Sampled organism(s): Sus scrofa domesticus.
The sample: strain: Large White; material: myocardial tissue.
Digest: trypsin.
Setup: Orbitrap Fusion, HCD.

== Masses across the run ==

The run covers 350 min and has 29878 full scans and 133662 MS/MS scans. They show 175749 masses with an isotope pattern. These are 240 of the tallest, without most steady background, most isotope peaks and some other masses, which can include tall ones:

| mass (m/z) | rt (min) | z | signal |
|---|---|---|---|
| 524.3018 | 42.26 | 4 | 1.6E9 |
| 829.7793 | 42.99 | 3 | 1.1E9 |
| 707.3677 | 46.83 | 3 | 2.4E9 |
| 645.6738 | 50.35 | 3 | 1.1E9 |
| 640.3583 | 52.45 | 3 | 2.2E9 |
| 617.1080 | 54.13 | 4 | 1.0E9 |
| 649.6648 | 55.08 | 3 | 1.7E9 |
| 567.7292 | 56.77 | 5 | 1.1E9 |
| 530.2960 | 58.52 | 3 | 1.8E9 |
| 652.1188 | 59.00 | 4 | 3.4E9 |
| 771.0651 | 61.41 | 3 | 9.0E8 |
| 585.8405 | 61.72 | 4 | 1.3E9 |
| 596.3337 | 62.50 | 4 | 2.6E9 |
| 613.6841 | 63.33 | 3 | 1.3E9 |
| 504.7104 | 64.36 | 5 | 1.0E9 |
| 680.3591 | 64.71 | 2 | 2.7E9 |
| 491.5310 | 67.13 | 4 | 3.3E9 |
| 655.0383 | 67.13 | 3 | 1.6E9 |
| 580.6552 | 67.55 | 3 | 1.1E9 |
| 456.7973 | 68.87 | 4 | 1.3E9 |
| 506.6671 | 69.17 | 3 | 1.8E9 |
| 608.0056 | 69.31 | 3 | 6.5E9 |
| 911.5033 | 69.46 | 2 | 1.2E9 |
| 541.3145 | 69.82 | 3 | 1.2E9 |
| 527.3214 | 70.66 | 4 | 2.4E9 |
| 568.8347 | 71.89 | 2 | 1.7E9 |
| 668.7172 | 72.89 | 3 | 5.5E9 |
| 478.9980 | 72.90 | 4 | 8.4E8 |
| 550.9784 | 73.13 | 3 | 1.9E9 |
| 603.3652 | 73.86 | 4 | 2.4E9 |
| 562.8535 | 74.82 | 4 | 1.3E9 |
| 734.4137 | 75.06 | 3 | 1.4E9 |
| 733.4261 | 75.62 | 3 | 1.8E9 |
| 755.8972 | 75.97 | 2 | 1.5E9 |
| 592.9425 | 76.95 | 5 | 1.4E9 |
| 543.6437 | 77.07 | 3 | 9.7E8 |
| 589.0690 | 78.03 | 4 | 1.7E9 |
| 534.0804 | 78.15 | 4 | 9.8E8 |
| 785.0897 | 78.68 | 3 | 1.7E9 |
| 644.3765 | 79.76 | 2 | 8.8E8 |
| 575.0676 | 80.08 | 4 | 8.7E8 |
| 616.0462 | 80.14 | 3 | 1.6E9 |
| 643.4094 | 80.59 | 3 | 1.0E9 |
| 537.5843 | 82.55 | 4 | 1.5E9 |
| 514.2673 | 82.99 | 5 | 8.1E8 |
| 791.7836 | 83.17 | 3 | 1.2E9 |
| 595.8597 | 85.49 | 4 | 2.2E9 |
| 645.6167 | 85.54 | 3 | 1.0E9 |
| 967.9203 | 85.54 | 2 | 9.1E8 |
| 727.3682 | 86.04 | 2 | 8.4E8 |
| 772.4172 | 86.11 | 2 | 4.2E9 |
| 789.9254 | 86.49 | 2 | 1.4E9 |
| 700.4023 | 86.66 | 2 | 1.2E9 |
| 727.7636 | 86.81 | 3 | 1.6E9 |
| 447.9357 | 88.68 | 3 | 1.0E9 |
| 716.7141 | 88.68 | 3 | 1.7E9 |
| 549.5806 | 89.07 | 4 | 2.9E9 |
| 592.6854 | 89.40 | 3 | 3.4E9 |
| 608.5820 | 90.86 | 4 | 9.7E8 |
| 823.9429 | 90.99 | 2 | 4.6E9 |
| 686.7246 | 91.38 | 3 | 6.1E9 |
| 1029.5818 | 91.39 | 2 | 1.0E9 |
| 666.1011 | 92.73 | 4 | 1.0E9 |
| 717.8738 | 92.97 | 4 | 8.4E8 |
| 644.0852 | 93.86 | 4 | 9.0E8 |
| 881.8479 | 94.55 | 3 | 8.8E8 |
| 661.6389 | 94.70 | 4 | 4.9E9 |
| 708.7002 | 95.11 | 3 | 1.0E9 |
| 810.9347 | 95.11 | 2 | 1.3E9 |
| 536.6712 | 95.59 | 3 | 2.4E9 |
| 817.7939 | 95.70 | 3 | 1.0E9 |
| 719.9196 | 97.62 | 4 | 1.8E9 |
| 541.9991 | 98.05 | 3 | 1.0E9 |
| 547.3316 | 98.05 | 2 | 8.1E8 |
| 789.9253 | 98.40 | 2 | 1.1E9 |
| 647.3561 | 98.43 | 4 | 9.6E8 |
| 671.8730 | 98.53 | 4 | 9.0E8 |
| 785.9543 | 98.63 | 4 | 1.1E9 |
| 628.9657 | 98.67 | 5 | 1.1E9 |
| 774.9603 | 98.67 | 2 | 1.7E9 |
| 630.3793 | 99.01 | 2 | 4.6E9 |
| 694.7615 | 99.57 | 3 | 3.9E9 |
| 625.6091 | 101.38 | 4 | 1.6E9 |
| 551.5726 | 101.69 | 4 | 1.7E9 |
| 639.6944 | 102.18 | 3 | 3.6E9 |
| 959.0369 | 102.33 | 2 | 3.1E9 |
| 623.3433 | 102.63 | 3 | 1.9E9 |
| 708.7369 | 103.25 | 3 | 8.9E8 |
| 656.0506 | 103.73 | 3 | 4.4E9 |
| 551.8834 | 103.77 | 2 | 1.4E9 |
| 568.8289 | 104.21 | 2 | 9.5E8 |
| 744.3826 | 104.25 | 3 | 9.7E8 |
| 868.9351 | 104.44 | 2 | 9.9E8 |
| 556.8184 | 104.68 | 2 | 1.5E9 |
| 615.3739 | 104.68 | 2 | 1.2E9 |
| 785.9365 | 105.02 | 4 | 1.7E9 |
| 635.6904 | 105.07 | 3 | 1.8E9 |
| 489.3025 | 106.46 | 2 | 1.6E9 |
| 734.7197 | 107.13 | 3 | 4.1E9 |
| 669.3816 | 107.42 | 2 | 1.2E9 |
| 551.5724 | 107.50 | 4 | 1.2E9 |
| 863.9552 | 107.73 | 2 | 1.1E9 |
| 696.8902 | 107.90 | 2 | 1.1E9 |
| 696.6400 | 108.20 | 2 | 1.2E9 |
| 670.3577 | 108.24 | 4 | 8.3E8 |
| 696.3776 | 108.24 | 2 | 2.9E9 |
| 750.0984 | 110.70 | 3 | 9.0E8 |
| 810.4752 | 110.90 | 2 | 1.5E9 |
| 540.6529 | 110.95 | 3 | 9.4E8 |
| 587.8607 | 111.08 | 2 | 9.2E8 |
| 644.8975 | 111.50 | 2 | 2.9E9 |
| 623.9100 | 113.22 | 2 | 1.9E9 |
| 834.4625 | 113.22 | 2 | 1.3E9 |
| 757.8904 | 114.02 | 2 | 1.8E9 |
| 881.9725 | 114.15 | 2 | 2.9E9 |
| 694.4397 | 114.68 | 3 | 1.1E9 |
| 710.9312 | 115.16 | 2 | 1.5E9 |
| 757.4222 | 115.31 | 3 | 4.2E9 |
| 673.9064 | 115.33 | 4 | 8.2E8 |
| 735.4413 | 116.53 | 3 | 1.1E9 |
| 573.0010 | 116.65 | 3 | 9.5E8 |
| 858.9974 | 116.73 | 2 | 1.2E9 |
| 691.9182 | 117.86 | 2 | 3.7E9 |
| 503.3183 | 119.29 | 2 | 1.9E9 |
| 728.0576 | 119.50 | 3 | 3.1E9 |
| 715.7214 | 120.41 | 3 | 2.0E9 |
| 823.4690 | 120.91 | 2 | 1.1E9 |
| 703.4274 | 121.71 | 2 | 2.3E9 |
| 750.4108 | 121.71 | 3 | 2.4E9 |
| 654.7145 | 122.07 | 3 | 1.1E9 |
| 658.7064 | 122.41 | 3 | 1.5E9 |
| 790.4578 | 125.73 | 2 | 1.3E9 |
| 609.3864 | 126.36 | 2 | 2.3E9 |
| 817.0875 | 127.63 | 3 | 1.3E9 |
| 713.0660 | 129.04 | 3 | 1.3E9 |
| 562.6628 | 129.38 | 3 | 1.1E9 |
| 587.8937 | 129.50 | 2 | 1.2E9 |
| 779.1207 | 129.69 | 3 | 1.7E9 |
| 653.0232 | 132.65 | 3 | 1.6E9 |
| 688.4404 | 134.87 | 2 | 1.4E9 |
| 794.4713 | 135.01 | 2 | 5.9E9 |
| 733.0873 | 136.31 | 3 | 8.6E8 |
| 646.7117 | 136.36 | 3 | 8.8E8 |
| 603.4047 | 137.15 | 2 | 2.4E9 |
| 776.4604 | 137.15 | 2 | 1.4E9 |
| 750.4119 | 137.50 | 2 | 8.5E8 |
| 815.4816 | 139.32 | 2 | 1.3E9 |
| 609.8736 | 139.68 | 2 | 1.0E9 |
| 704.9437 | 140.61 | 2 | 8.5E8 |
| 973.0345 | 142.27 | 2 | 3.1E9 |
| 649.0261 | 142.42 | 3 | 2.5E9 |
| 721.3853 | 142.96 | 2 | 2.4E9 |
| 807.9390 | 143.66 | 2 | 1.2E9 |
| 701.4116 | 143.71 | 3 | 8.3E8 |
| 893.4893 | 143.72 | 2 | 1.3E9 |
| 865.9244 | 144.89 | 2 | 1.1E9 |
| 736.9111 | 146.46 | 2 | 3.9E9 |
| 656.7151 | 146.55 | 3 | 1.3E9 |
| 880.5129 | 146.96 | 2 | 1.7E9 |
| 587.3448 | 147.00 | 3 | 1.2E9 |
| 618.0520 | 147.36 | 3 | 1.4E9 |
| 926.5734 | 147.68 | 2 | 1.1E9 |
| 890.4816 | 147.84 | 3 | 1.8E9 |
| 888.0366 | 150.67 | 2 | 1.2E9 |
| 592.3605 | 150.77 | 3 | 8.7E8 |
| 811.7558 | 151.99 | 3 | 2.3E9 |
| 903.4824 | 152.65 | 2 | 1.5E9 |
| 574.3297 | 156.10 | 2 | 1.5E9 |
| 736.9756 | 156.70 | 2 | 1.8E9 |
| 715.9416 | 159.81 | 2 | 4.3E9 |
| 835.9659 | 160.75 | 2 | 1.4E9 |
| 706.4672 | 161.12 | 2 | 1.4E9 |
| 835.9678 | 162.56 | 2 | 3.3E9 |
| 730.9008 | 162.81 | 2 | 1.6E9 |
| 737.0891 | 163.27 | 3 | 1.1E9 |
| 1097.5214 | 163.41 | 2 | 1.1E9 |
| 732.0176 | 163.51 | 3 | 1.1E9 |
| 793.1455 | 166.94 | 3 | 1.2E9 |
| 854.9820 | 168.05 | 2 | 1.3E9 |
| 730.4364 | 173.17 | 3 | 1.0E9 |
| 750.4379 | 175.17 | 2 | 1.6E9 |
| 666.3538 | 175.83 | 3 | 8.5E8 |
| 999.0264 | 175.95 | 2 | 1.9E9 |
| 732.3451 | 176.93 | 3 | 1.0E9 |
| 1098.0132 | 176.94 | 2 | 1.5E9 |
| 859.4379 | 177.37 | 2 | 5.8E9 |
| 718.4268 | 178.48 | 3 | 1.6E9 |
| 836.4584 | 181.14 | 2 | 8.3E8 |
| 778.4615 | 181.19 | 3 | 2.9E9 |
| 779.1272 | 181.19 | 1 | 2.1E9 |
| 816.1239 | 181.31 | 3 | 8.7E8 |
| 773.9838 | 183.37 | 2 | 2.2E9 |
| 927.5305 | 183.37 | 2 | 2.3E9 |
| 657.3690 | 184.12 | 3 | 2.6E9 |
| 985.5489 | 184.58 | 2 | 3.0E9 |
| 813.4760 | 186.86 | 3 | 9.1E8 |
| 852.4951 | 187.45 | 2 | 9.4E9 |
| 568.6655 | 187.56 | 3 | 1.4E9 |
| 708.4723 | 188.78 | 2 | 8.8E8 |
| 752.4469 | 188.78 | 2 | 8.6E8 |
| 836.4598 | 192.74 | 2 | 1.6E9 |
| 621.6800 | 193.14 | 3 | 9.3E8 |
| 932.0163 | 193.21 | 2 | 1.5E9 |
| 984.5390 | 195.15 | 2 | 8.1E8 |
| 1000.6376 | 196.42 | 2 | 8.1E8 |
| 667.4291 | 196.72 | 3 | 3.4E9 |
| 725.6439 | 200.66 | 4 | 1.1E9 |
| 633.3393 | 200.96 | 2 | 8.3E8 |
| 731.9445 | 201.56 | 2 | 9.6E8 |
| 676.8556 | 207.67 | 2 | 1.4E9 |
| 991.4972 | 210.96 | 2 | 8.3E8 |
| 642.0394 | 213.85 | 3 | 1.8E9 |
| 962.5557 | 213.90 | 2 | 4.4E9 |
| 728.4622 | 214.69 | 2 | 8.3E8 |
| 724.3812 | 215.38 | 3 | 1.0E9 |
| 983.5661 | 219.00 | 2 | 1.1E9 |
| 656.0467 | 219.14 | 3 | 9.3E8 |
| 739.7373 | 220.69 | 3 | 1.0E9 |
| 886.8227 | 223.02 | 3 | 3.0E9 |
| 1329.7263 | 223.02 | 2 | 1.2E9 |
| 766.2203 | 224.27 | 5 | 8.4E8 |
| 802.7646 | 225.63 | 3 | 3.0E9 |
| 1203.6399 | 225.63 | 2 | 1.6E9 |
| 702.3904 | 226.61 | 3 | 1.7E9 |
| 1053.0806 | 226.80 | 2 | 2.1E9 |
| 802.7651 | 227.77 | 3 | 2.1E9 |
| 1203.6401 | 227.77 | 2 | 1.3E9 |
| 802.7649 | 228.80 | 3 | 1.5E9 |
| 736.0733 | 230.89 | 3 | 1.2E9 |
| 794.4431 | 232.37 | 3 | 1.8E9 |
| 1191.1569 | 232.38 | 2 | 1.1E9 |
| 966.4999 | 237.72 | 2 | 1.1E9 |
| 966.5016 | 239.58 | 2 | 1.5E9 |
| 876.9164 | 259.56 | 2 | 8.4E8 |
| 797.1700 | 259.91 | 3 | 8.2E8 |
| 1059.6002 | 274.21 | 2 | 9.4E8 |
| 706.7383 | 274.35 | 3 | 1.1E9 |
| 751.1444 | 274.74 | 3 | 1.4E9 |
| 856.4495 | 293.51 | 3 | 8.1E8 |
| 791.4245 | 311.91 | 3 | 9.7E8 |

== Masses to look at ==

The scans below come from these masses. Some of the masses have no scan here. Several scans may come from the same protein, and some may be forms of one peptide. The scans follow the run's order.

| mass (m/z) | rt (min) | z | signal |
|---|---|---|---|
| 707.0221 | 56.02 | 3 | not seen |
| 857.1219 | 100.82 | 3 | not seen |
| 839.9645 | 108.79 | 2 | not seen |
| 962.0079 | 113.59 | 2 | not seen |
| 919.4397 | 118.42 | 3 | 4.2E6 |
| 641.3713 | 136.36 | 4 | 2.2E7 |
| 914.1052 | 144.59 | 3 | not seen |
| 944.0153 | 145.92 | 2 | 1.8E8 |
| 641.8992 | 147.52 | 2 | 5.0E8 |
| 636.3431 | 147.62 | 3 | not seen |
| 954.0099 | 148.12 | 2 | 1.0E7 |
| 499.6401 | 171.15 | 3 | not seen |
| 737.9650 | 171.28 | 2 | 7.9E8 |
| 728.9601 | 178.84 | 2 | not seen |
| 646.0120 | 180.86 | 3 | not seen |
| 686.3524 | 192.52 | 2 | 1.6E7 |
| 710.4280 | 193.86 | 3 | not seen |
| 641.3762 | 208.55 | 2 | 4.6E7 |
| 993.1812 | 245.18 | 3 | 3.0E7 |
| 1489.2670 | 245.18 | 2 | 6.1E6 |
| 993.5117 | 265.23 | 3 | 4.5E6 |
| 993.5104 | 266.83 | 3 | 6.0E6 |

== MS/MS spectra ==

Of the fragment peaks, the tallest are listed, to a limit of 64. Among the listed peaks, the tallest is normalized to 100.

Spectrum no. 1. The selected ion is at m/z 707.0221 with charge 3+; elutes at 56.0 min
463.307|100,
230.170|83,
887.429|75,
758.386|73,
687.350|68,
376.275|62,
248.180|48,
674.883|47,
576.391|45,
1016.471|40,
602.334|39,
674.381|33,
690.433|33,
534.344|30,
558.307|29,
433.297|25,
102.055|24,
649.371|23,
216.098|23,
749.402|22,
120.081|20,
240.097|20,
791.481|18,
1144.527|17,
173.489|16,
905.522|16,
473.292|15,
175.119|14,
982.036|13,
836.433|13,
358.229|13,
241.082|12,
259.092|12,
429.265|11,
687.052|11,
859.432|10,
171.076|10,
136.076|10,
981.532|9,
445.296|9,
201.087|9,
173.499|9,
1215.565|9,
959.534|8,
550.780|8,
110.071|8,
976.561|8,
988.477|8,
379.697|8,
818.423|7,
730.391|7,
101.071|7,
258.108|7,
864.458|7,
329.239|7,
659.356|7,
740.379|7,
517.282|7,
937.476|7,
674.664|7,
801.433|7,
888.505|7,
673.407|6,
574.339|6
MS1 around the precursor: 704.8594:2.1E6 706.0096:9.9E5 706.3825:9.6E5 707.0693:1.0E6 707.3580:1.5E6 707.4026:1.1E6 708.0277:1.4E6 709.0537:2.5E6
Matched peaks:
| m/z | ion |
|---|---|
| 376.275 | y1+ |
| 433.297 | y2+ |
| 534.344 | y3+ |
| 649.371 | y4+ |
| 864.458 | y6+ |
| 473.292 | b3+ |
| 602.334 | b4+ |
| 749.402 | b5+ |
| 836.433 | b6+ |
| 937.476 | b7+ |
| 818.423 | b6-H2O+ |
| 445.296 | a3+ |
| 574.339 | a4+ |
| 102.055 | immonium E |
| 120.081 | immonium F |
| 230.170 | cleaved tag |
Rank 1: [TMT6plex]-SGVEFSTSGSSNTDTGK[TMT6plex]
How sure: 99%
Protein: Non-selective voltage-gated ion channel VDAC2 (VDAC2, Q9MZ15)

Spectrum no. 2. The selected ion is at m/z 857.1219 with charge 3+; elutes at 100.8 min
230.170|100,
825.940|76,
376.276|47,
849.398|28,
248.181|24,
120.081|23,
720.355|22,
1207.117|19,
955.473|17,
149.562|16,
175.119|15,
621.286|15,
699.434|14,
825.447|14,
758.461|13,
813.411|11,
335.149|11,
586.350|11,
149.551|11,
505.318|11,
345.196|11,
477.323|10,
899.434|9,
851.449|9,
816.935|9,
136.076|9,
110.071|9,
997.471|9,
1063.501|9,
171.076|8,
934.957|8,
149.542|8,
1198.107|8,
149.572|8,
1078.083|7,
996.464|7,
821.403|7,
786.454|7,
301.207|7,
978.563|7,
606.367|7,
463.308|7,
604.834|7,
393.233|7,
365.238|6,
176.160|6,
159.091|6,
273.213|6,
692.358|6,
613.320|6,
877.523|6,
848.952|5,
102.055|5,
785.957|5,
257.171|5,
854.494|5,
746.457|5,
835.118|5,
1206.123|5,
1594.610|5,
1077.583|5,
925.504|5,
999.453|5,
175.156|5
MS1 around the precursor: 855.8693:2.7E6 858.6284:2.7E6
Matched peaks:
| m/z | ion |
|---|---|
| 376.276 | y1+ |
| 463.308 | y2+ |
| 925.504 | y12++ |
| 345.196 | b1+ |
| 720.355 | b5+ |
| 1063.501 | b9+ |
| 997.471 | b14++ |
| 692.358 | a5+ |
| 851.449 | prec-NH3+++ |
| 102.055 | immonium E |
| 120.081 | immonium F |
| 159.091 | immonium W |
| 230.170 | cleaved tag |
Rank 1: [TMT6plex]-DNFGGGNTAWEEEK[TMT6plex]LSK[TMT6plex]
How sure: 90%
Protein: protein disulfide-isomerase (CRELD1, A0A8W4FJ22)

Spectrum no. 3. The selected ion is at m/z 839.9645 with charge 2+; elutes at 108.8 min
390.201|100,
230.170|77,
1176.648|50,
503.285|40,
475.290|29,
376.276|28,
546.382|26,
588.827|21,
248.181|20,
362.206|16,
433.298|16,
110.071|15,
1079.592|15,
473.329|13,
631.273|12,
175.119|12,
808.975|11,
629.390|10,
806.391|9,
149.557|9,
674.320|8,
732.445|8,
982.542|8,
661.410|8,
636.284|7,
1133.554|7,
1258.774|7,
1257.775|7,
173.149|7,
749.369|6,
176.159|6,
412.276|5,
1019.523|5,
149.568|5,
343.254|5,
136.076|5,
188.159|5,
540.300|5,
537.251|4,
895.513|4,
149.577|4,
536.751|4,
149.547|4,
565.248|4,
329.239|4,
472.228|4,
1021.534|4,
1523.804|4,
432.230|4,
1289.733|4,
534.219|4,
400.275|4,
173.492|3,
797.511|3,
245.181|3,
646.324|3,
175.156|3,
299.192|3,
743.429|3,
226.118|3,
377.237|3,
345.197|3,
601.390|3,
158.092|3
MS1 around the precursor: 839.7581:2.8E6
Matched peaks:
| m/z | ion |
|---|---|
| 376.276 | y1+ |
| 433.298 | y2+ |
| 546.382 | y3+ |
| 661.410 | y4+ |
| 732.445 | y5+ |
| 895.513 | y6+ |
| 982.542 | y7+ |
| 1079.592 | y8+ |
| 540.300 | y8++ |
| 1176.648 | y9+ |
| 588.827 | y9++ |
| 1289.733 | y10+ |
| 390.201 | b1+ |
| 503.285 | b2+ |
| 1133.554 | b8+ |
| 362.206 | a1+ |
| 475.290 | a2+ |
| 534.219 | internal PSYAD |
| 631.273 | internal PPSYAD |
| 136.076 | immonium Y |
| 230.170 | cleaved tag |
Rank 1: [TMT6plex]-C[Carbamidomethyl]IPPSYADLGK[TMT6plex]
How sure: 99%
Protein: Non-selective voltage-gated ion channel VDAC2 (VDAC2, Q9MZ15)

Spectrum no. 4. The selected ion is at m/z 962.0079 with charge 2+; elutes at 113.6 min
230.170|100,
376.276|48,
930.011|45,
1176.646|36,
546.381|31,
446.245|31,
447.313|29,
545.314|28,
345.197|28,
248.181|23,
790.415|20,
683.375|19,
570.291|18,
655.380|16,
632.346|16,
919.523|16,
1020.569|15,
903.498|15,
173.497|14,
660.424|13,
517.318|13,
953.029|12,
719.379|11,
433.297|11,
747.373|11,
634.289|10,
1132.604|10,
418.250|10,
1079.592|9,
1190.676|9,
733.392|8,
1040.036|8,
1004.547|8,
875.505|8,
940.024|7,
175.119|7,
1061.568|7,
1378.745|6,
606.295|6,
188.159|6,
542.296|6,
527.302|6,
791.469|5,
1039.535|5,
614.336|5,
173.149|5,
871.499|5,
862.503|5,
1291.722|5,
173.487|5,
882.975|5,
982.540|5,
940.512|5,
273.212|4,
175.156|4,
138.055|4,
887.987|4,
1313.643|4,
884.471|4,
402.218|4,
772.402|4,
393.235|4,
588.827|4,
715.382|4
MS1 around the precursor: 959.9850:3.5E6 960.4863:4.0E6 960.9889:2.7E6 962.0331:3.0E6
Compared with scan 3, the neutral mass is about 244.09 Da heavier. The peaks in common include scan 3's y1+, y2+, y3+, y7+, y8+, y9+ and y9++. Moved by the same mass: that scan's b1+ to 634.289 (b3+ here), b2+ to 747.373 (b4+ here).
Matched peaks:
| m/z | ion |
|---|---|
| 376.276 | y1+ |
| 433.297 | y2+ |
| 546.381 | y3+ |
| 982.540 | y7+ |
| 1079.592 | y8+ |
| 1176.646 | y9+ |
| 588.827 | y9++ |
| 634.289 | b3+ |
| 747.373 | b4+ |
| 570.291 | b3-CH4SO+ |
| 683.375 | b4-CH4SO+ |
| 1313.643 | b10-CH4SO+ |
| 606.295 | a3+ |
| 719.379 | a4+ |
| 930.011 | prec-CH4SO++ |
| 230.170 | cleaved tag |
Rank 1: [TMT6plex]-PM[Oxidation]C[Carbamidomethyl]IPPSYADLGK[TMT6plex]
How sure: 85%
Competing matches: [TMT6plex]-P[Oxidation]MC[Carbamidomethyl]IPPSYADLGK[TMT6plex], 10%
Protein: Non-selective voltage-gated ion channel VDAC2 (VDAC2, Q9MZ15)

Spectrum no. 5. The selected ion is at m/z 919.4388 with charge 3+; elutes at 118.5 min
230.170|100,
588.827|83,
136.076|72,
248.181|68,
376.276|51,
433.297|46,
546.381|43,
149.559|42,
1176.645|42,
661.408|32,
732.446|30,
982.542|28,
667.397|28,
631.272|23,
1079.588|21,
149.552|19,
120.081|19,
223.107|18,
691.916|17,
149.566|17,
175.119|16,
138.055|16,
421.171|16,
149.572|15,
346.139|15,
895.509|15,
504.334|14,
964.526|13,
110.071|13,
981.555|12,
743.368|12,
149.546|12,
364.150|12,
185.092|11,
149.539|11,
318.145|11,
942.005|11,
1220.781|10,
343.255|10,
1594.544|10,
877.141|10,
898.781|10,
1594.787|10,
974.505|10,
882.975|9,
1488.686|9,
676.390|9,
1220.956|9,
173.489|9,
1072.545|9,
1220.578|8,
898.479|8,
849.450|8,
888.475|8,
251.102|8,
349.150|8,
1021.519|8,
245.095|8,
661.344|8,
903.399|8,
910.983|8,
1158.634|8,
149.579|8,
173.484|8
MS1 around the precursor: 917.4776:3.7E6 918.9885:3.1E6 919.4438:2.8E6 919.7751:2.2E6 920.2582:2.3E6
Against scan 4, the neutral mass is about 833.29 Da heavier. The peaks in common include that scan's y1+, y2+, y3+, y7+, y8+, y9+ and y9++.
Matched peaks:
| m/z | ion |
|---|---|
| 376.276 | y1+ |
| 433.297 | y2+ |
| 546.381 | y3+ |
| 661.408 | y4+ |
| 732.446 | y5+ |
| 895.509 | y6+ |
| 982.542 | y7+ |
| 1079.588 | y8+ |
| 1176.645 | y9+ |
| 588.827 | y9++ |
| 364.150 | b3+ |
| 421.171 | b4+ |
| 964.526 | y7-H2O+ |
| 1158.634 | y9-H2O+ |
| 346.139 | b3-H2O+ |
| 185.092 | internal PS |
| 223.107 | internal SY-CO |
| 245.095 | internal PM[Oxidation] |
| 251.102 | internal SY |
| 349.150 | internal YGQ |
| 631.272 | internal PPSYAD |
| 136.076 | immonium Y |
| 230.170 | cleaved tag |
Rank 1: [Acetyl]-ASYGQTC[Carbamidomethyl]PRPM[Oxidation]C[Carbamidomethyl]IPPSYADLGK[TMT6plex]
How sure: 99%
Protein: Non-selective voltage-gated ion channel VDAC2 (VDAC2, Q9MZ15)

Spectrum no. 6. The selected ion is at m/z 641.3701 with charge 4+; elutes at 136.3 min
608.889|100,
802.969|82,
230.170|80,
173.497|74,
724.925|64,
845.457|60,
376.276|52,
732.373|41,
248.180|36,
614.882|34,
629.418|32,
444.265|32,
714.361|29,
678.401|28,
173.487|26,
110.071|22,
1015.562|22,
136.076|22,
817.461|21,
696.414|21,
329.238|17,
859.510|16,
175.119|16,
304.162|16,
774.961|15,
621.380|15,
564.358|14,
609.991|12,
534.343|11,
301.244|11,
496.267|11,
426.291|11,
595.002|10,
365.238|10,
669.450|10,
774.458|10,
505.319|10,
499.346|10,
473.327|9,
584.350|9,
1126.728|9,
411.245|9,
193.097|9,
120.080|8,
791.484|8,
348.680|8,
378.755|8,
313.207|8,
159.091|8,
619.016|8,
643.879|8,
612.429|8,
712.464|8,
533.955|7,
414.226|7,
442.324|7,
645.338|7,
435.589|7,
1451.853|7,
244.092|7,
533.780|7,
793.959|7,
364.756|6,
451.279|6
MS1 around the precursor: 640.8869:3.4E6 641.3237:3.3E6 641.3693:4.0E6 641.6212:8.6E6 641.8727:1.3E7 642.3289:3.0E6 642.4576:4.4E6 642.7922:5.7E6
Matched peaks:
| m/z | ion |
|---|---|
| 376.276 | y1+ |
| 629.418 | y4+ |
| 564.358 | y8++ |
| 614.882 | y9++ |
| 696.414 | y10++ |
| 724.925 | y11++ |
| 774.458 | y12++ |
| 802.969 | y13++ |
| 859.510 | y14++ |
| 329.238 | b1+ |
| 444.265 | b2+ |
| 645.338 | b4+ |
| 732.373 | b5+ |
| 845.457 | b6+ |
| 1015.562 | b8+ |
| 793.959 | y13-H2O++ |
| 714.361 | b5-H2O+ |
| 301.244 | a1+ |
| 817.461 | a6+ |
| 136.076 | immonium Y |
| 230.170 | cleaved tag |
| 774.961 | y12++ iso1 |
Rank 1: [TMT6plex]-VN[Deamidated]NSSLIGVGYTQTLRPGVK[TMT6plex]
How sure: 95%
Protein: Non-selective voltage-gated ion channel VDAC2 (VDAC2, Q9MZ15)

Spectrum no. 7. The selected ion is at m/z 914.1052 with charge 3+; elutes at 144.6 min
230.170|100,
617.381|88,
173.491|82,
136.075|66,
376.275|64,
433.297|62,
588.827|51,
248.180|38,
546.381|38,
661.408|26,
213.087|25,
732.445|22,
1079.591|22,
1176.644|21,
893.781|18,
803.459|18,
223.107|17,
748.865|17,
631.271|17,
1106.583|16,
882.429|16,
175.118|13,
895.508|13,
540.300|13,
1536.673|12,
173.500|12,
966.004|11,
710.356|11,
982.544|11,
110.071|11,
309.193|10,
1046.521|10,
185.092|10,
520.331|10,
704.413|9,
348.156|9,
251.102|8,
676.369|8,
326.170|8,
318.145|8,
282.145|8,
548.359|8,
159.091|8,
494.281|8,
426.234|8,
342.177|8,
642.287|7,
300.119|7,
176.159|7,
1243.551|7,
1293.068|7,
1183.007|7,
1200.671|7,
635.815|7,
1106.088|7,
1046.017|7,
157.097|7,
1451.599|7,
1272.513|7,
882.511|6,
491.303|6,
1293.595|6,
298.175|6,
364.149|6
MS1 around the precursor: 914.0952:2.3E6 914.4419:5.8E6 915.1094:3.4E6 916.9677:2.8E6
Relative to scan 5, this peptide measures about 16.00 Da lighter. Shared peaks include scan 5's y3+, y4+, y5+, y6+, y7+, y8+, y9+ and y9++.
Matched peaks:
| m/z | ion |
|---|---|
| 376.275 | y1+ |
| 433.297 | y2+ |
| 546.381 | y3+ |
| 661.408 | y4+ |
| 732.445 | y5+ |
| 895.508 | y6+ |
| 982.544 | y7+ |
| 1079.591 | y8+ |
| 540.300 | y8++ |
| 1176.644 | y9+ |
| 588.827 | y9++ |
| 966.004 | y15++ |
| 1046.017 | y16++ |
| 364.149 | b3+ |
| 282.145 | internal PPS |
| 348.156 | internal PSY |
| 631.271 | internal PPSYAD |
| 642.287 | internal PRPMC[Carbamidomethyl] |
| 136.075 | immonium Y |
| 230.170 | cleaved tag |
| 1046.521 | y16++ iso1 |
Rank 1: [Acetyl]-ASYGQTC[Carbamidomethyl]PRPMC[Carbamidomethyl]IPPSYADLGK[TMT6plex]
How sure: 99%
Protein: Non-selective voltage-gated ion channel VDAC2 (VDAC2, Q9MZ15)

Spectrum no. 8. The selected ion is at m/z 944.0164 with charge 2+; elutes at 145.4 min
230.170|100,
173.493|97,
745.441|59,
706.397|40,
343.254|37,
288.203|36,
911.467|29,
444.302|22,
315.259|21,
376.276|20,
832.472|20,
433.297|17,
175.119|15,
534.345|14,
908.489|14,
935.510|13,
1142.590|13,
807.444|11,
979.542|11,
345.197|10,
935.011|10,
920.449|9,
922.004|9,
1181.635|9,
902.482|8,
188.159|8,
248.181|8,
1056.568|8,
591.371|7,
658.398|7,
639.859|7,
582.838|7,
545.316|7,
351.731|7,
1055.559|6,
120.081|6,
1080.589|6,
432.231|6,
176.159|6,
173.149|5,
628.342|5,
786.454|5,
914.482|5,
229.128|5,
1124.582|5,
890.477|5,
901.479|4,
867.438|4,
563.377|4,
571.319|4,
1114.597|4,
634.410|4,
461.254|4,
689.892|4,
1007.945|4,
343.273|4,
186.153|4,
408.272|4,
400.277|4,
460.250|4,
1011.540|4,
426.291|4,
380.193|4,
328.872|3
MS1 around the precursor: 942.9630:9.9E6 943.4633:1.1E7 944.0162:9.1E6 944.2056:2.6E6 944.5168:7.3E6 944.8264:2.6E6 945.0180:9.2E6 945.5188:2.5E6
Matched peaks:
| m/z | ion |
|---|---|
| 376.276 | y1+ |
| 433.297 | y2+ |
| 534.345 | y3+ |
| 745.441 | y5+ |
| 832.472 | y6+ |
| 979.542 | y7+ |
| 1080.589 | y8+ |
| 1181.635 | y9+ |
| 343.254 | b1+ |
| 444.302 | b2+ |
| 591.371 | b3+ |
| 706.397 | b4+ |
| 807.444 | b5+ |
| 908.489 | b6+ |
| 1055.559 | b7+ |
| 1142.590 | b8+ |
| 426.291 | b2-H2O+ |
| 890.477 | b6-H2O+ |
| 1124.582 | b8-H2O+ |
| 315.259 | a1+ |
| 563.377 | a3+ |
| 1114.597 | a8+ |
| 935.011 | prec-H2O++ |
| 935.510 | prec-NH3++ |
| 120.081 | immonium F |
| 230.170 | cleaved tag |
| 1056.568 | b7+ iso1 |
Rank 1: [TMT6plex]-LTFDTTFSPNTGK[TMT6plex]
How sure: 99%
Protein: Non-selective voltage-gated ion channel VDAC2 (VDAC2, Q9MZ15)
Probable second peptide in the scan: [TMT6plex]-DSLLQDGEFTM[Oxidation]DLR/2 at m/z 942.96, with y1+ 175.119, y2+ 288.203, b2+ 432.231, b3+ 545.316, b4+ 658.398, b5+ 786.454, b6+ 901.479

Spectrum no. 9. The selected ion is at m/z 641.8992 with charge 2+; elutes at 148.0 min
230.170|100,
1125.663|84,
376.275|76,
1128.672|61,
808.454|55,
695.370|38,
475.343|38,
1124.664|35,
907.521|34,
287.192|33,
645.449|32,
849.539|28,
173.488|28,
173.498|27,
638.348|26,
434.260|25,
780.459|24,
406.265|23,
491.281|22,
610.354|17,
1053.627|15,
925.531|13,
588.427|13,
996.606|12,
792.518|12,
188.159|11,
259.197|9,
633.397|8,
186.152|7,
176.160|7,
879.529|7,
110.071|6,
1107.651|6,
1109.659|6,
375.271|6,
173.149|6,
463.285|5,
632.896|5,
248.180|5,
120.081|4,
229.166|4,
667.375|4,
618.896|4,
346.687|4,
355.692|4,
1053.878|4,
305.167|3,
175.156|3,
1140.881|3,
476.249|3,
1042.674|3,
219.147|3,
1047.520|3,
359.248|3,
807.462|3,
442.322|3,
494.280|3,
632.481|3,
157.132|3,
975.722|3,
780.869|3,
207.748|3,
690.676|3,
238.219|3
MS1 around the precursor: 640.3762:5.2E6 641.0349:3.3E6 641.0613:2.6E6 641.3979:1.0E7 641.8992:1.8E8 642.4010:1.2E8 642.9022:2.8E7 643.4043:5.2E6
Matched peaks:
| m/z | ion |
|---|---|
| 376.275 | y1+ |
| 475.343 | y2+ |
| 588.427 | y3+ |
| 645.449 | y4+ |
| 792.518 | y5+ |
| 849.539 | y6+ |
| 996.606 | y7+ |
| 287.192 | b1+ |
| 434.260 | b2+ |
| 491.281 | b3+ |
| 638.348 | b4+ |
| 695.370 | b5+ |
| 808.454 | b6+ |
| 907.521 | b7+ |
| 359.248 | y1-NH3+ |
| 259.197 | a1+ |
| 406.265 | a2+ |
| 463.285 | a3+ |
| 610.354 | a4+ |
| 667.375 | a5+ |
| 780.459 | a6+ |
| 879.529 | a7+ |
| 632.896 | prec-H2O++ |
| 120.081 | immonium F |
| 230.170 | cleaved tag |
| 633.397 | prec-H2O++ iso1 |
Rank 1: [TMT6plex]-GFGFGLVK[TMT6plex]
How sure: 99%
Protein: Non-selective voltage-gated ion channel VDAC2 (VDAC2, Q9MZ15)

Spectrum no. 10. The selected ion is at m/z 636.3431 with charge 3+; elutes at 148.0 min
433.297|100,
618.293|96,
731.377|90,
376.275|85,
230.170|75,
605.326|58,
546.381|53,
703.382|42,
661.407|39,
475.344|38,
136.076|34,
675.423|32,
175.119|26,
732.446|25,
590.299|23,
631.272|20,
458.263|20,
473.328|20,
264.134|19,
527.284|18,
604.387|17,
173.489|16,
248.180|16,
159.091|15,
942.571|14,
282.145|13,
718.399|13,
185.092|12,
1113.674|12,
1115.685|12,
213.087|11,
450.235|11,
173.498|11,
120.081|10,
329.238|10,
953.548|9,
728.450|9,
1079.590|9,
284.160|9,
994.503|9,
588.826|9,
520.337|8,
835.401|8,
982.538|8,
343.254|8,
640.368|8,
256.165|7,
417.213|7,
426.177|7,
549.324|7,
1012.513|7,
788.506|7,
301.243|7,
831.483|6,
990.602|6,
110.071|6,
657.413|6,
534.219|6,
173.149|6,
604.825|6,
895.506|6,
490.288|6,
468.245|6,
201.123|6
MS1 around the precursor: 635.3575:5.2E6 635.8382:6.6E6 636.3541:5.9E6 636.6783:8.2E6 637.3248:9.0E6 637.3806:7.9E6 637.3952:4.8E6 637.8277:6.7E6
Compared with scan 4, the neutral mass is about 15.99 Da lighter. Shared peaks include that scan's y1+, y2+, y3+, y7+, y8+ and y9++. Shifted by that mass: that scan's b3+ to 618.293, b4+ to 731.377.
Matched peaks:
| m/z | ion |
|---|---|
| 376.275 | y1+ |
| 433.297 | y2+ |
| 546.381 | y3+ |
| 661.407 | y4+ |
| 732.446 | y5+ |
| 895.506 | y6+ |
| 982.538 | y7+ |
| 1079.590 | y8+ |
| 588.826 | y9++ |
| 458.263 | b2+ |
| 618.293 | b3+ |
| 731.377 | b4+ |
| 1012.513 | b7+ |
| 994.503 | b7-H2O+ |
| 590.299 | a3+ |
| 703.382 | a4+ |
| 185.092 | internal PS |
| 264.134 | internal PPS-H2O |
| 282.145 | internal PPS |
| 534.219 | internal PSYAD |
| 631.272 | internal PPSYAD |
| 136.076 | immonium Y |
| 230.170 | cleaved tag |
Rank 1: [TMT6plex]-PMC[Carbamidomethyl]IPPSYADLGK[TMT6plex]
How sure: 99%
Protein: Non-selective voltage-gated ion channel VDAC2 (VDAC2, Q9MZ15)

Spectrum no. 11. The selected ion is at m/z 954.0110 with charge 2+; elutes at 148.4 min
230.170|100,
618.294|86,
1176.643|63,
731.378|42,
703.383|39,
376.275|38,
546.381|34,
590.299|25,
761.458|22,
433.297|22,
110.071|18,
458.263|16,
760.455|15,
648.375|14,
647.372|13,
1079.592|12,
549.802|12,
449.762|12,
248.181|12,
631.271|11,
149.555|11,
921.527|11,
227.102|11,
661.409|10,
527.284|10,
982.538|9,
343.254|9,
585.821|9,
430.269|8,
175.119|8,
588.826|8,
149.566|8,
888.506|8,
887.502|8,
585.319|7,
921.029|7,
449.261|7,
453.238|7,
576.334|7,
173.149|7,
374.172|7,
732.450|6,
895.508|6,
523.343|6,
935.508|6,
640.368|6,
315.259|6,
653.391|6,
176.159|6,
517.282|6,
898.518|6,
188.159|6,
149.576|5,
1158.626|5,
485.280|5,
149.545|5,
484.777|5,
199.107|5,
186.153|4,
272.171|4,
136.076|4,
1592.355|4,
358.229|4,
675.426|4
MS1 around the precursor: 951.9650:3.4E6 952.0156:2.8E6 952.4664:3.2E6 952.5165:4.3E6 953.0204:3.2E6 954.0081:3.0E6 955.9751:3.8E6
The same neutral mass as scan 10, at another charge and at about the same time. Shared peaks include that scan's y2+, y3+, y4+, y5+, y6+, y7+, y8+ and y9++.
Matched peaks:
| m/z | ion |
|---|---|
| 376.275 | y1+ |
| 433.297 | y2+ |
| 546.381 | y3+ |
| 661.409 | y4+ |
| 732.450 | y5+ |
| 895.508 | y6+ |
| 982.538 | y7+ |
| 1079.592 | y8+ |
| 1176.643 | y9+ |
| 588.826 | y9++ |
| 458.263 | b2+ |
| 618.294 | b3+ |
| 731.378 | b4+ |
| 1158.626 | y9-H2O+ |
| 430.269 | a2+ |
| 590.299 | a3+ |
| 703.383 | a4+ |
| 631.271 | internal PPSYAD |
| 136.076 | immonium Y |
| 230.170 | cleaved tag |
Rank 1: [TMT6plex]-PMC[Carbamidomethyl]IPPSYADLGK[TMT6plex]
How sure: 99%
Protein: Non-selective voltage-gated ion channel VDAC2 (VDAC2, Q9MZ15)

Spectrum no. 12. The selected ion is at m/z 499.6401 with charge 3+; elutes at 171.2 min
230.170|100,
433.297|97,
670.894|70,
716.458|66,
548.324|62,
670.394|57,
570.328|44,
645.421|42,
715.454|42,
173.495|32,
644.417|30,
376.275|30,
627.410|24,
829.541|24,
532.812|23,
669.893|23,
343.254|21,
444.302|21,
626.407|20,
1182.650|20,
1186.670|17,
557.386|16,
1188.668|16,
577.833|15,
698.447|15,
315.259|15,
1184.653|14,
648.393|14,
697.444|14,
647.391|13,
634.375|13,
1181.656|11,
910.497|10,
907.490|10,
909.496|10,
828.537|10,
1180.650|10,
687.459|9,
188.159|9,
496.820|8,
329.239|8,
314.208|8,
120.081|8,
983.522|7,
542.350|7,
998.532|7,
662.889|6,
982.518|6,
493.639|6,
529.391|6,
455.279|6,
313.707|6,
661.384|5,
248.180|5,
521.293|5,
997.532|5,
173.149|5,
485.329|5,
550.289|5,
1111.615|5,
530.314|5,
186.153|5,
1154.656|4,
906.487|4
Matched peaks:
| m/z | ion |
|---|---|
| 376.275 | y1+ |
| 433.297 | y2+ |
| 1154.656 | y9+ |
| 577.833 | y9++ |
| 343.254 | b1+ |
| 444.302 | b2+ |
| 557.386 | b3+ |
| 644.417 | b4+ |
| 715.454 | b5+ |
| 828.537 | b6+ |
| 626.407 | b4-H2O+ |
| 697.444 | b5-H2O+ |
| 315.259 | a1+ |
| 529.391 | a3+ |
| 687.459 | a5+ |
| 493.639 | prec-H2O+++ |
| 230.170 | cleaved tag |
Rank 1: [TMT6plex]-LTLSALVDGK[TMT6plex] + a sodium ion in place of a proton (+21.982 Da) (site open)
How sure: 90%
Protein: Non-selective voltage-gated ion channel VDAC2 (VDAC2, Q9MZ15)

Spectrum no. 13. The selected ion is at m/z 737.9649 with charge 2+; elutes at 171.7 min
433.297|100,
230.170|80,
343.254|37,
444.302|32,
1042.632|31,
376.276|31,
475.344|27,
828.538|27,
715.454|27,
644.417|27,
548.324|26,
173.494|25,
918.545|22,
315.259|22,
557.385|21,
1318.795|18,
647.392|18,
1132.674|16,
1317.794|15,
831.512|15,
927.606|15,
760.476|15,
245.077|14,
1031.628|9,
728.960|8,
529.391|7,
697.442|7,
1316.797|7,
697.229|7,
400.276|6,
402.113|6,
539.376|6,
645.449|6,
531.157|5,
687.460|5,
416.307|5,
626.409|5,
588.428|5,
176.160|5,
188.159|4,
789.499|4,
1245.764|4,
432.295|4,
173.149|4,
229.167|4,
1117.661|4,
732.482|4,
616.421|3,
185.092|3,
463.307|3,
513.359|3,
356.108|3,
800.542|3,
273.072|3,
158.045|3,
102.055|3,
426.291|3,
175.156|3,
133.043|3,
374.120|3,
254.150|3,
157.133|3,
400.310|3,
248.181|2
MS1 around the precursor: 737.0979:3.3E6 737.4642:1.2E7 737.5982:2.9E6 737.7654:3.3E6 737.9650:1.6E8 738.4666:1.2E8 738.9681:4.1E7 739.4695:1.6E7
Compared with scan 12, this peptide measures about 21.98 Da lighter. The peaks in common include that scan's b1+, b2+, b3+, b4+, b5+, b6+, y1+ and y2+. Shifted by that mass: scan 12's y9+ to 1132.674.
Matched peaks:
| m/z | ion |
|---|---|
| 376.276 | y1+ |
| 433.297 | y2+ |
| 548.324 | y3+ |
| 647.392 | y4+ |
| 760.476 | y5+ |
| 831.512 | y6+ |
| 918.545 | y7+ |
| 1031.628 | y8+ |
| 1132.674 | y9+ |
| 343.254 | b1+ |
| 444.302 | b2+ |
| 557.385 | b3+ |
| 644.417 | b4+ |
| 715.454 | b5+ |
| 828.538 | b6+ |
| 927.606 | b7+ |
| 1042.632 | b8+ |
| 426.291 | b2-H2O+ |
| 539.376 | b3-H2O+ |
| 626.409 | b4-H2O+ |
| 697.442 | b5-H2O+ |
| 315.259 | a1+ |
| 416.307 | a2+ |
| 529.391 | a3+ |
| 616.421 | a4+ |
| 687.460 | a5+ |
| 800.542 | a6+ |
| 728.960 | prec-H2O++ |
| 230.170 | cleaved tag |
Rank 1: [TMT6plex]-LTLSALVDGK[TMT6plex]
How sure: 99%
Protein: Non-selective voltage-gated ion channel VDAC2 (VDAC2, Q9MZ15)

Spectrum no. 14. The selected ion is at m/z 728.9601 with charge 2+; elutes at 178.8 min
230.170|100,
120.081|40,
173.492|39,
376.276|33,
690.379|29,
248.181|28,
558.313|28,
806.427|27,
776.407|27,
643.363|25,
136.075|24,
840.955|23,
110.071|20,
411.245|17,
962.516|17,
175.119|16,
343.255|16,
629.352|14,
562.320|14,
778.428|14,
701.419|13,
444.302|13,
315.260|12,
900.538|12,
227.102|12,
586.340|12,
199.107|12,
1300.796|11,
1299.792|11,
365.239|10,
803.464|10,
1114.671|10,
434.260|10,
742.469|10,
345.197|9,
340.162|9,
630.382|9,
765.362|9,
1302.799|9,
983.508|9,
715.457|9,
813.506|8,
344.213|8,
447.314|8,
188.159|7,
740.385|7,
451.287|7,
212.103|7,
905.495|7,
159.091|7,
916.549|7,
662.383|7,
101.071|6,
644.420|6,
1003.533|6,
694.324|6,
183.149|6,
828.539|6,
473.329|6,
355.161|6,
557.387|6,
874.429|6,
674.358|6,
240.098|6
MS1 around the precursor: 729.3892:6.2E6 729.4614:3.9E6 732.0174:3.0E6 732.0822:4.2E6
Against scan 13, this peptide measures about 18.01 Da lighter. The peaks in common include scan 13's b1+, b2+, b3+, b4+, b5+, b6+ and y1+. Moved by the same mass: scan 13's y5+ to 742.469, y6+ to 813.506, y7+ to 900.538, y9+ to 1114.671.
Matched peaks:
| m/z | ion |
|---|---|
| 376.276 | y1+ |
| 742.469 | y5+ |
| 813.506 | y6+ |
| 900.538 | y7+ |
| 1114.671 | y9+ |
| 343.255 | b1+ |
| 444.302 | b2+ |
| 557.387 | b3+ |
| 644.420 | b4+ |
| 715.457 | b5+ |
| 828.539 | b6+ |
| 315.260 | a1+ |
| 230.170 | cleaved tag |
Rank 1: [TMT6plex]-LTLSALVD[Dehydrated]GK[TMT6plex]
How sure: 85%
Protein: Non-selective voltage-gated ion channel VDAC2 (VDAC2, Q9MZ15)

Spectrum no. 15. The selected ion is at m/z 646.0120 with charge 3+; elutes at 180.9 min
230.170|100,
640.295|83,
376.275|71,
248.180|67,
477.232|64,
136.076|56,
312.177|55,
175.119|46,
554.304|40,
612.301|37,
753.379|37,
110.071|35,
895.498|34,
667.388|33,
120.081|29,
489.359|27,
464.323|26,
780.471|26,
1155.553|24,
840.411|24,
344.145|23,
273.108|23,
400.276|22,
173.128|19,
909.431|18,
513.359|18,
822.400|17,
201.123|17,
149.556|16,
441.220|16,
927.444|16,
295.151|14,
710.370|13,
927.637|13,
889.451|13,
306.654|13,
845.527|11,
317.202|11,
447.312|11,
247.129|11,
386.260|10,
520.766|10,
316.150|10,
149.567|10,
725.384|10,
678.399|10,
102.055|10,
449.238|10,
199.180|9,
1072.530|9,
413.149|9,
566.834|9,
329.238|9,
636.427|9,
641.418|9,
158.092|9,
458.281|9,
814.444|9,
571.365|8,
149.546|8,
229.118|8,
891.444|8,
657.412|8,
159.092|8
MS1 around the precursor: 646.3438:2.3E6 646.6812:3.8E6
Matched peaks: no assignments
Rank 1: unassigned
Part of the spectrum fits: [TMT6plex]-SC[Carbamidomethyl]YLSSLDLLLEHR/3 at m/z 645.68, with y1+ 175.119, y2+ 312.177, y3+ 441.220, b2+ 477.232, y4+ 554.304, b3+ 640.295, y5+ 667.388, b4+ 753.379, y6+ 780.471, b5+ 840.411, y7+ 895.498, b6+ 927.444, b8+ 1155.553

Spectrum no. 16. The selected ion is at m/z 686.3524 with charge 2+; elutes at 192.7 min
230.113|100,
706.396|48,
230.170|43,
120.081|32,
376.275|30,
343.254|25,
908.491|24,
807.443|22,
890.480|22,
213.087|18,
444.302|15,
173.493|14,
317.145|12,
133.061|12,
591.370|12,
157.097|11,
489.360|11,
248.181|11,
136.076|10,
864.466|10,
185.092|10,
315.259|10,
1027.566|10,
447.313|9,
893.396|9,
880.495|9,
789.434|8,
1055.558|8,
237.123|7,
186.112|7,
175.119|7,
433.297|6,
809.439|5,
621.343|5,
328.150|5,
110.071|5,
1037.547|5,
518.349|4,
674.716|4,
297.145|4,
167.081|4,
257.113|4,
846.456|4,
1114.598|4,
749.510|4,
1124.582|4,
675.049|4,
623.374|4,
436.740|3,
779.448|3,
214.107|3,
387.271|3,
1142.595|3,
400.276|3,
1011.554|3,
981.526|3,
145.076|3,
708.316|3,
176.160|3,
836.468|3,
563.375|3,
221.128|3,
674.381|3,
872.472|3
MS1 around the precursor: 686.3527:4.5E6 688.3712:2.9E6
Relative to scan 8, this peptide measures about 515.33 Da lighter. Shared peaks include scan 8's b1+, b2+, b3+, b4+, b5+, b6+, b7+ and b8+. Moved by the same mass: that scan's y5+ to 230.113 (y2+ here), y6+ to 317.145 (y3+ here).
Matched peaks:
| m/z | ion |
|---|---|
| 133.061 | y1+ |
| 230.113 | y2+ |
| 317.145 | y3+ |
| 343.254 | b1+ |
| 444.302 | b2+ |
| 591.370 | b3+ |
| 706.396 | b4+ |
| 807.443 | b5+ |
| 908.491 | b6+ |
| 1055.558 | b7+ |
| 1142.595 | b8+ |
| 213.087 | y2-NH3+ |
| 789.434 | b5-H2O+ |
| 890.480 | b6-H2O+ |
| 1037.547 | b7-H2O+ |
| 1124.582 | b8-H2O+ |
| 315.259 | a1+ |
| 563.375 | a3+ |
| 779.448 | a5+ |
| 880.495 | a6+ |
| 1027.566 | a7+ |
| 1114.598 | a8+ |
| 157.097 | internal SP-CO |
| 167.081 | internal SP-H2O |
| 185.092 | internal SP |
| 120.081 | immonium F |
| 230.170 | cleaved tag |
Rank 1: [TMT6plex]-LTFDTTFSPN
How sure: 99%
Protein: Non-selective voltage-gated ion channel VDAC2 (VDAC2, Q9MZ15)

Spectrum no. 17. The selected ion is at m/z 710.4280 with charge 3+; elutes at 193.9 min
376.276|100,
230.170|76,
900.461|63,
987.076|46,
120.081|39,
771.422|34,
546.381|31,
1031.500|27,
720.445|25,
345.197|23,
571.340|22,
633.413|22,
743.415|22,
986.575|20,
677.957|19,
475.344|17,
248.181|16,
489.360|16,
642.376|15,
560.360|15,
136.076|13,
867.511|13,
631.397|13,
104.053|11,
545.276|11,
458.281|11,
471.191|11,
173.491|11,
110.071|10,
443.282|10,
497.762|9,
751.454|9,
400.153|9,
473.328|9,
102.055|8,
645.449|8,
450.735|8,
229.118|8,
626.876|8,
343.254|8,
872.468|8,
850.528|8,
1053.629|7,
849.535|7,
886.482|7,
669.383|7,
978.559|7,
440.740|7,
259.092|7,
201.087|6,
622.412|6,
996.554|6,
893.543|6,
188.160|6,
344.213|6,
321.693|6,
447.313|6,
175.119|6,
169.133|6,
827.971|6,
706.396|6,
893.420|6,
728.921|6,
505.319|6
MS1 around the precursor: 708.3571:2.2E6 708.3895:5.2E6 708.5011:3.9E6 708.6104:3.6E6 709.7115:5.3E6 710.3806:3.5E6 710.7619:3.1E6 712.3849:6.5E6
Against scan 9, the neutral mass is about 846.48 Da heavier. The peaks in common include that scan's y1+, y2+, y4+ and y6+.
Matched peaks:
| m/z | ion |
|---|---|
| 376.276 | y1+ |
| 475.344 | y2+ |
| 645.449 | y4+ |
| 849.535 | y6+ |
| 1053.629 | y8+ |
| 345.197 | b1+ |
| 458.281 | b2+ |
| 669.383 | b8++ |
| 771.422 | b10++ |
| 827.971 | b11++ |
| 120.081 | immonium F |
| 230.170 | cleaved tag |
Rank 1: [TMT6plex]-DIFNK[TMT6plex]GFGFGLVK[TMT6plex]
How sure: 99%
Protein: Non-selective voltage-gated ion channel VDAC2 (VDAC2, Q9MZ15)
Probable second peptide in the scan: [TMT6plex]-NVQAEEMVEFSSGLK[TMT6plex]/3 at m/z 709.38, with b2+ 443.282, y2+ 489.360, y3+ 546.381, b3+ 571.340, y4+ 633.413, b4+ 642.376, y5+ 720.445, y6+ 867.511, b6+ 900.461, y7+ 996.554, b7+ 1031.500

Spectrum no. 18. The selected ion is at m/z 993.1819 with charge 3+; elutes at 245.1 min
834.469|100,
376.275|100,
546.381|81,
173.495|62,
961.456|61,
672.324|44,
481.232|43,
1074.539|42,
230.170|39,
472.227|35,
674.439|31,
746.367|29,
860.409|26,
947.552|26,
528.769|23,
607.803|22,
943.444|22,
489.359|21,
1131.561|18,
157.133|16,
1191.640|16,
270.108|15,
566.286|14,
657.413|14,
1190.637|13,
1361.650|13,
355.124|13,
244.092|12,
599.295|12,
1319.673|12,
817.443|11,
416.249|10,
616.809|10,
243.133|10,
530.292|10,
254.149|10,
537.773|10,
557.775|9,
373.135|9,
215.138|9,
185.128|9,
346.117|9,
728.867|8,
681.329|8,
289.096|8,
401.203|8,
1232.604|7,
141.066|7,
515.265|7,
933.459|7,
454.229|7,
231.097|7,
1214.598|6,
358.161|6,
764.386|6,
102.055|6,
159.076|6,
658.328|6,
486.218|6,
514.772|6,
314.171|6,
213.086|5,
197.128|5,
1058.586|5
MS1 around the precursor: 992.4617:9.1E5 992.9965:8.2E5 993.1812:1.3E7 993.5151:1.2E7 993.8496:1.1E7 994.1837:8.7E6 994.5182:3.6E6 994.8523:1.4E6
Matched peaks:
| m/z | ion |
|---|---|
| 376.275 | y1+ |
| 489.359 | y2+ |
| 546.381 | y3+ |
| 674.439 | y4+ |
| 834.469 | y5+ |
| 947.552 | y6+ |
| 1190.637 | y8+ |
| 1319.673 | y9+ |
| 416.249 | b1+ |
| 530.292 | b2+ |
| 746.367 | b4+ |
| 860.409 | b5+ |
| 961.456 | b6+ |
| 1074.539 | b7+ |
| 1131.561 | b8+ |
| 1232.604 | b9+ |
| 1361.650 | b10+ |
| 657.413 | y4-NH3+ |
| 817.443 | y5-NH3+ |
| 1058.586 | y7-NH3+ |
| 943.444 | b6-H2O+ |
| 1214.598 | b9-H2O+ |
| 933.459 | a6+ |
| 141.066 | internal GT-H2O |
| 157.133 | internal IA-CO |
| 159.076 | internal GT |
| 185.128 | internal IA |
| 197.128 | internal TL-H2O |
| 213.086 | internal TE-H2O |
| 215.138 | internal TL |
| 231.097 | internal TE |
| 243.133 | internal EI |
| 244.092 | internal DQ |
| 289.096 | internal C[Carbamidomethyl]Q |
| 314.171 | internal EIA |
| 346.117 | internal C[Carbamidomethyl]QG |
| 355.124 | internal EDQ-H2O |
| 358.161 | internal IED |
| 373.135 | internal EDQ |
| 401.203 | internal LGTE |
| 486.218 | internal IEDQ |
| 102.055 | immonium E |
| 230.170 | cleaved tag |
| 1191.640 | y8+ iso1 |
Rank 1: [TMT6plex]-WNTDNTLGTEIAIEDQIC[Carbamidomethyl]QGLK[TMT6plex]
How sure: 99%
Protein: Non-selective voltage-gated ion channel VDAC2 (VDAC2, Q9MZ15)

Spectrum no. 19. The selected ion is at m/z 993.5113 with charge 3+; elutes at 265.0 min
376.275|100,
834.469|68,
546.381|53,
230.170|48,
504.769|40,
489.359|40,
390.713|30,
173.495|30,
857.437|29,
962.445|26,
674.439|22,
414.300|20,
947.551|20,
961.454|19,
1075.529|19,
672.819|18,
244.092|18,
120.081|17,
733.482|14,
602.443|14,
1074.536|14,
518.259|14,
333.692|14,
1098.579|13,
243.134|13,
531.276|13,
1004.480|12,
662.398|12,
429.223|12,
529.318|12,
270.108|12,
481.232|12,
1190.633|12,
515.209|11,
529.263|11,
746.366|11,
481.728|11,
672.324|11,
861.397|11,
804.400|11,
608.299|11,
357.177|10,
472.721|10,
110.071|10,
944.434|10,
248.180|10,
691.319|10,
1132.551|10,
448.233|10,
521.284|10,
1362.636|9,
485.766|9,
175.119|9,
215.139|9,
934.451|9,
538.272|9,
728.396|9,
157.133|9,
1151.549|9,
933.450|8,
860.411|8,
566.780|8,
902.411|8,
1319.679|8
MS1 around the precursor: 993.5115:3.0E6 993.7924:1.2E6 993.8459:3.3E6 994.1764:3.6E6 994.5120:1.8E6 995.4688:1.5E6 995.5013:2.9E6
Against scan 18, the neutral mass is about 0.99 Da heavier. The peaks in common include scan 18's y1+, y2+, y3+, y4+, y5+, y6+, y8+ and y9+. Moved by the same mass: that scan's b2+ to 531.276, b5+ to 861.397, b6+ to 962.445, b7+ to 1075.529, b8+ to 1132.551.
Matched peaks:
| m/z | ion |
|---|---|
| 376.275 | y1+ |
| 489.359 | y2+ |
| 546.381 | y3+ |
| 674.439 | y4+ |
| 834.469 | y5+ |
| 947.551 | y6+ |
| 1190.633 | y8+ |
| 1319.679 | y9+ |
| 531.276 | b2+ |
| 861.397 | b5+ |
| 962.445 | b6+ |
| 1075.529 | b7+ |
| 1132.551 | b8+ |
| 1362.636 | b10+ |
| 944.434 | b6-H2O+ |
| 934.451 | a6+ |
| 357.177 | internal DQI |
| 230.170 | cleaved tag |
Rank 1: [TMT6plex]-WN[Deamidated]TDNTLGTEIAIEDQIC[Carbamidomethyl]QGLK[TMT6plex]
How sure: 60%
Competing matches: [TMT6plex]-WNTDN[Deamidated]TLGTEIAIEDQIC[Carbamidomethyl]QGLK[TMT6plex], 30%
Protein: Non-selective voltage-gated ion channel VDAC2 (VDAC2, Q9MZ15)

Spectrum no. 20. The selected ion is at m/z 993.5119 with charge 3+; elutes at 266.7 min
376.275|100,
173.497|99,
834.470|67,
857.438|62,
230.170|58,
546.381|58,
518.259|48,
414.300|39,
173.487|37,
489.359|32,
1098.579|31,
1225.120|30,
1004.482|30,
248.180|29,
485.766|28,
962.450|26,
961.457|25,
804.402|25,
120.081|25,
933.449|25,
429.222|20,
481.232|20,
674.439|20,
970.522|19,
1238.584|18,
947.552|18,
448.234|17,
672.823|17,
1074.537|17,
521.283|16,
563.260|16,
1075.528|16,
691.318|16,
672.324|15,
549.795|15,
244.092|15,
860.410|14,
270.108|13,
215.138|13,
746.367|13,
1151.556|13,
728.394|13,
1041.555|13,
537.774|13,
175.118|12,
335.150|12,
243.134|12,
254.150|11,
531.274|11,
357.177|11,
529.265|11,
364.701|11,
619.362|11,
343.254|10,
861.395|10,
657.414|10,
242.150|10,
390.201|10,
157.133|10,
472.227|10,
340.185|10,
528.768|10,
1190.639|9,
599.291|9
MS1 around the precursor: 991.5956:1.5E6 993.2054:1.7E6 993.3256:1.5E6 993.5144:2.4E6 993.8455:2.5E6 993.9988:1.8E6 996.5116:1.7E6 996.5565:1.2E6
Matched peaks:
| m/z | ion |
|---|---|
| 376.275 | y1+ |
| 489.359 | y2+ |
| 546.381 | y3+ |
| 674.439 | y4+ |
| 834.470 | y5+ |
| 947.552 | y6+ |
| 1190.639 | y8+ |
| 746.367 | b4+ |
| 860.410 | b5+ |
| 961.457 | b6+ |
| 1074.537 | b7+ |
| 657.414 | y4-NH3+ |
| 357.177 | internal DQI |
| 230.170 | cleaved tag |
Rank 1: [TMT6plex]-WNTDNTLGTEIAIEDQIC[Carbamidomethyl]QGLK[TMT6plex] via the M+1 peak
How sure: 75%
Protein: Non-selective voltage-gated ion channel VDAC2 (VDAC2, Q9MZ15), if the peptide is right

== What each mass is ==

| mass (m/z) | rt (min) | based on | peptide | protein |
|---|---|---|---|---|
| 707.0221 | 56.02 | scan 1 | [TMT6plex]-SGVEFSTSGSSNTDTGK[TMT6plex] | VDAC2 |
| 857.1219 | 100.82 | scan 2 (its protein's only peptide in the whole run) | [TMT6plex]-DNFGGGNTAWEEEK[TMT6plex]LSK[TMT6plex] | CRELD1 (rests on one peptide) |
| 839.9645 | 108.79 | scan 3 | [TMT6plex]-C[Carbamidomethyl]IPPSYADLGK[TMT6plex] | VDAC2 |
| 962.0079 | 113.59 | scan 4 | [TMT6plex]-PM[Oxidation]C[Carbamidomethyl]IPPSYADLGK[TMT6plex] (site uncertain) | VDAC2 |
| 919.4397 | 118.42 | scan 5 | [Acetyl]-ASYGQTC[Carbamidomethyl]PRPM[Oxidation]C[Carbamidomethyl]IPPSYADLGK[TMT6plex] | VDAC2 |
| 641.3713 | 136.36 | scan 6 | [TMT6plex]-VN[Deamidated]NSSLIGVGYTQTLRPGVK[TMT6plex] | VDAC2 |
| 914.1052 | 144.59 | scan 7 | [Acetyl]-ASYGQTC[Carbamidomethyl]PRPMC[Carbamidomethyl]IPPSYADLGK[TMT6plex] | VDAC2 |
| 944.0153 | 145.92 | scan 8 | [TMT6plex]-LTFDTTFSPNTGK[TMT6plex] | VDAC2 |
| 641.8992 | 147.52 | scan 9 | [TMT6plex]-GFGFGLVK[TMT6plex] | VDAC2 |
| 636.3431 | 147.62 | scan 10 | [TMT6plex]-PMC[Carbamidomethyl]IPPSYADLGK[TMT6plex] | VDAC2 |
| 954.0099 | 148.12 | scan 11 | [TMT6plex]-PMC[Carbamidomethyl]IPPSYADLGK[TMT6plex] | VDAC2 |
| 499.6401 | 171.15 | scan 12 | [TMT6plex]-LTLSALVDGK[TMT6plex], carrying a sodium ion in place of a proton (+21.982 Da) at an undetermined site | VDAC2 |
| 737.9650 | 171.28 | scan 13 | [TMT6plex]-LTLSALVDGK[TMT6plex] | VDAC2 |
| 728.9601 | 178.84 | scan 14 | [TMT6plex]-LTLSALVD[Dehydrated]GK[TMT6plex] | VDAC2 |
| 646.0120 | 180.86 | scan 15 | unlabelled | - |
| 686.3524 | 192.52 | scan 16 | [TMT6plex]-LTFDTTFSPN | VDAC2 |
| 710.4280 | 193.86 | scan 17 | [TMT6plex]-DIFNK[TMT6plex]GFGFGLVK[TMT6plex] | VDAC2 |
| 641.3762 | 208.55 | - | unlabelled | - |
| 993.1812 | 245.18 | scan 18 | [TMT6plex]-WNTDNTLGTEIAIEDQIC[Carbamidomethyl]QGLK[TMT6plex] | VDAC2 |
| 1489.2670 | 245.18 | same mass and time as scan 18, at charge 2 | [TMT6plex]-WNTDNTLGTEIAIEDQIC[Carbamidomethyl]QGLK[TMT6plex] | VDAC2 |
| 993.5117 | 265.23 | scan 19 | [TMT6plex]-WN[Deamidated]TDNTLGTEIAIEDQIC[Carbamidomethyl]QGLK[TMT6plex] (site uncertain) | VDAC2 |
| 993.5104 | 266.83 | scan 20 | [TMT6plex]-WNTDNTLGTEIAIEDQIC[Carbamidomethyl]QGLK[TMT6plex] via the M+1 peak (uncertain) | VDAC2, if the peptide is right |

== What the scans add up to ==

- Scans 1, 3, 4, 5, 6, 7, 8, 9, 10, 11, 12, 13, 14, 16, 17, 18 and 19: 11 peptides of Non-selective voltage-gated ion channel VDAC2 (VDAC2, Q9MZ15). These scans cover residues 2-23, 27-39, 48-64, 86-120 and 248-277 of its 294 residues. Scan 20 may belong here too.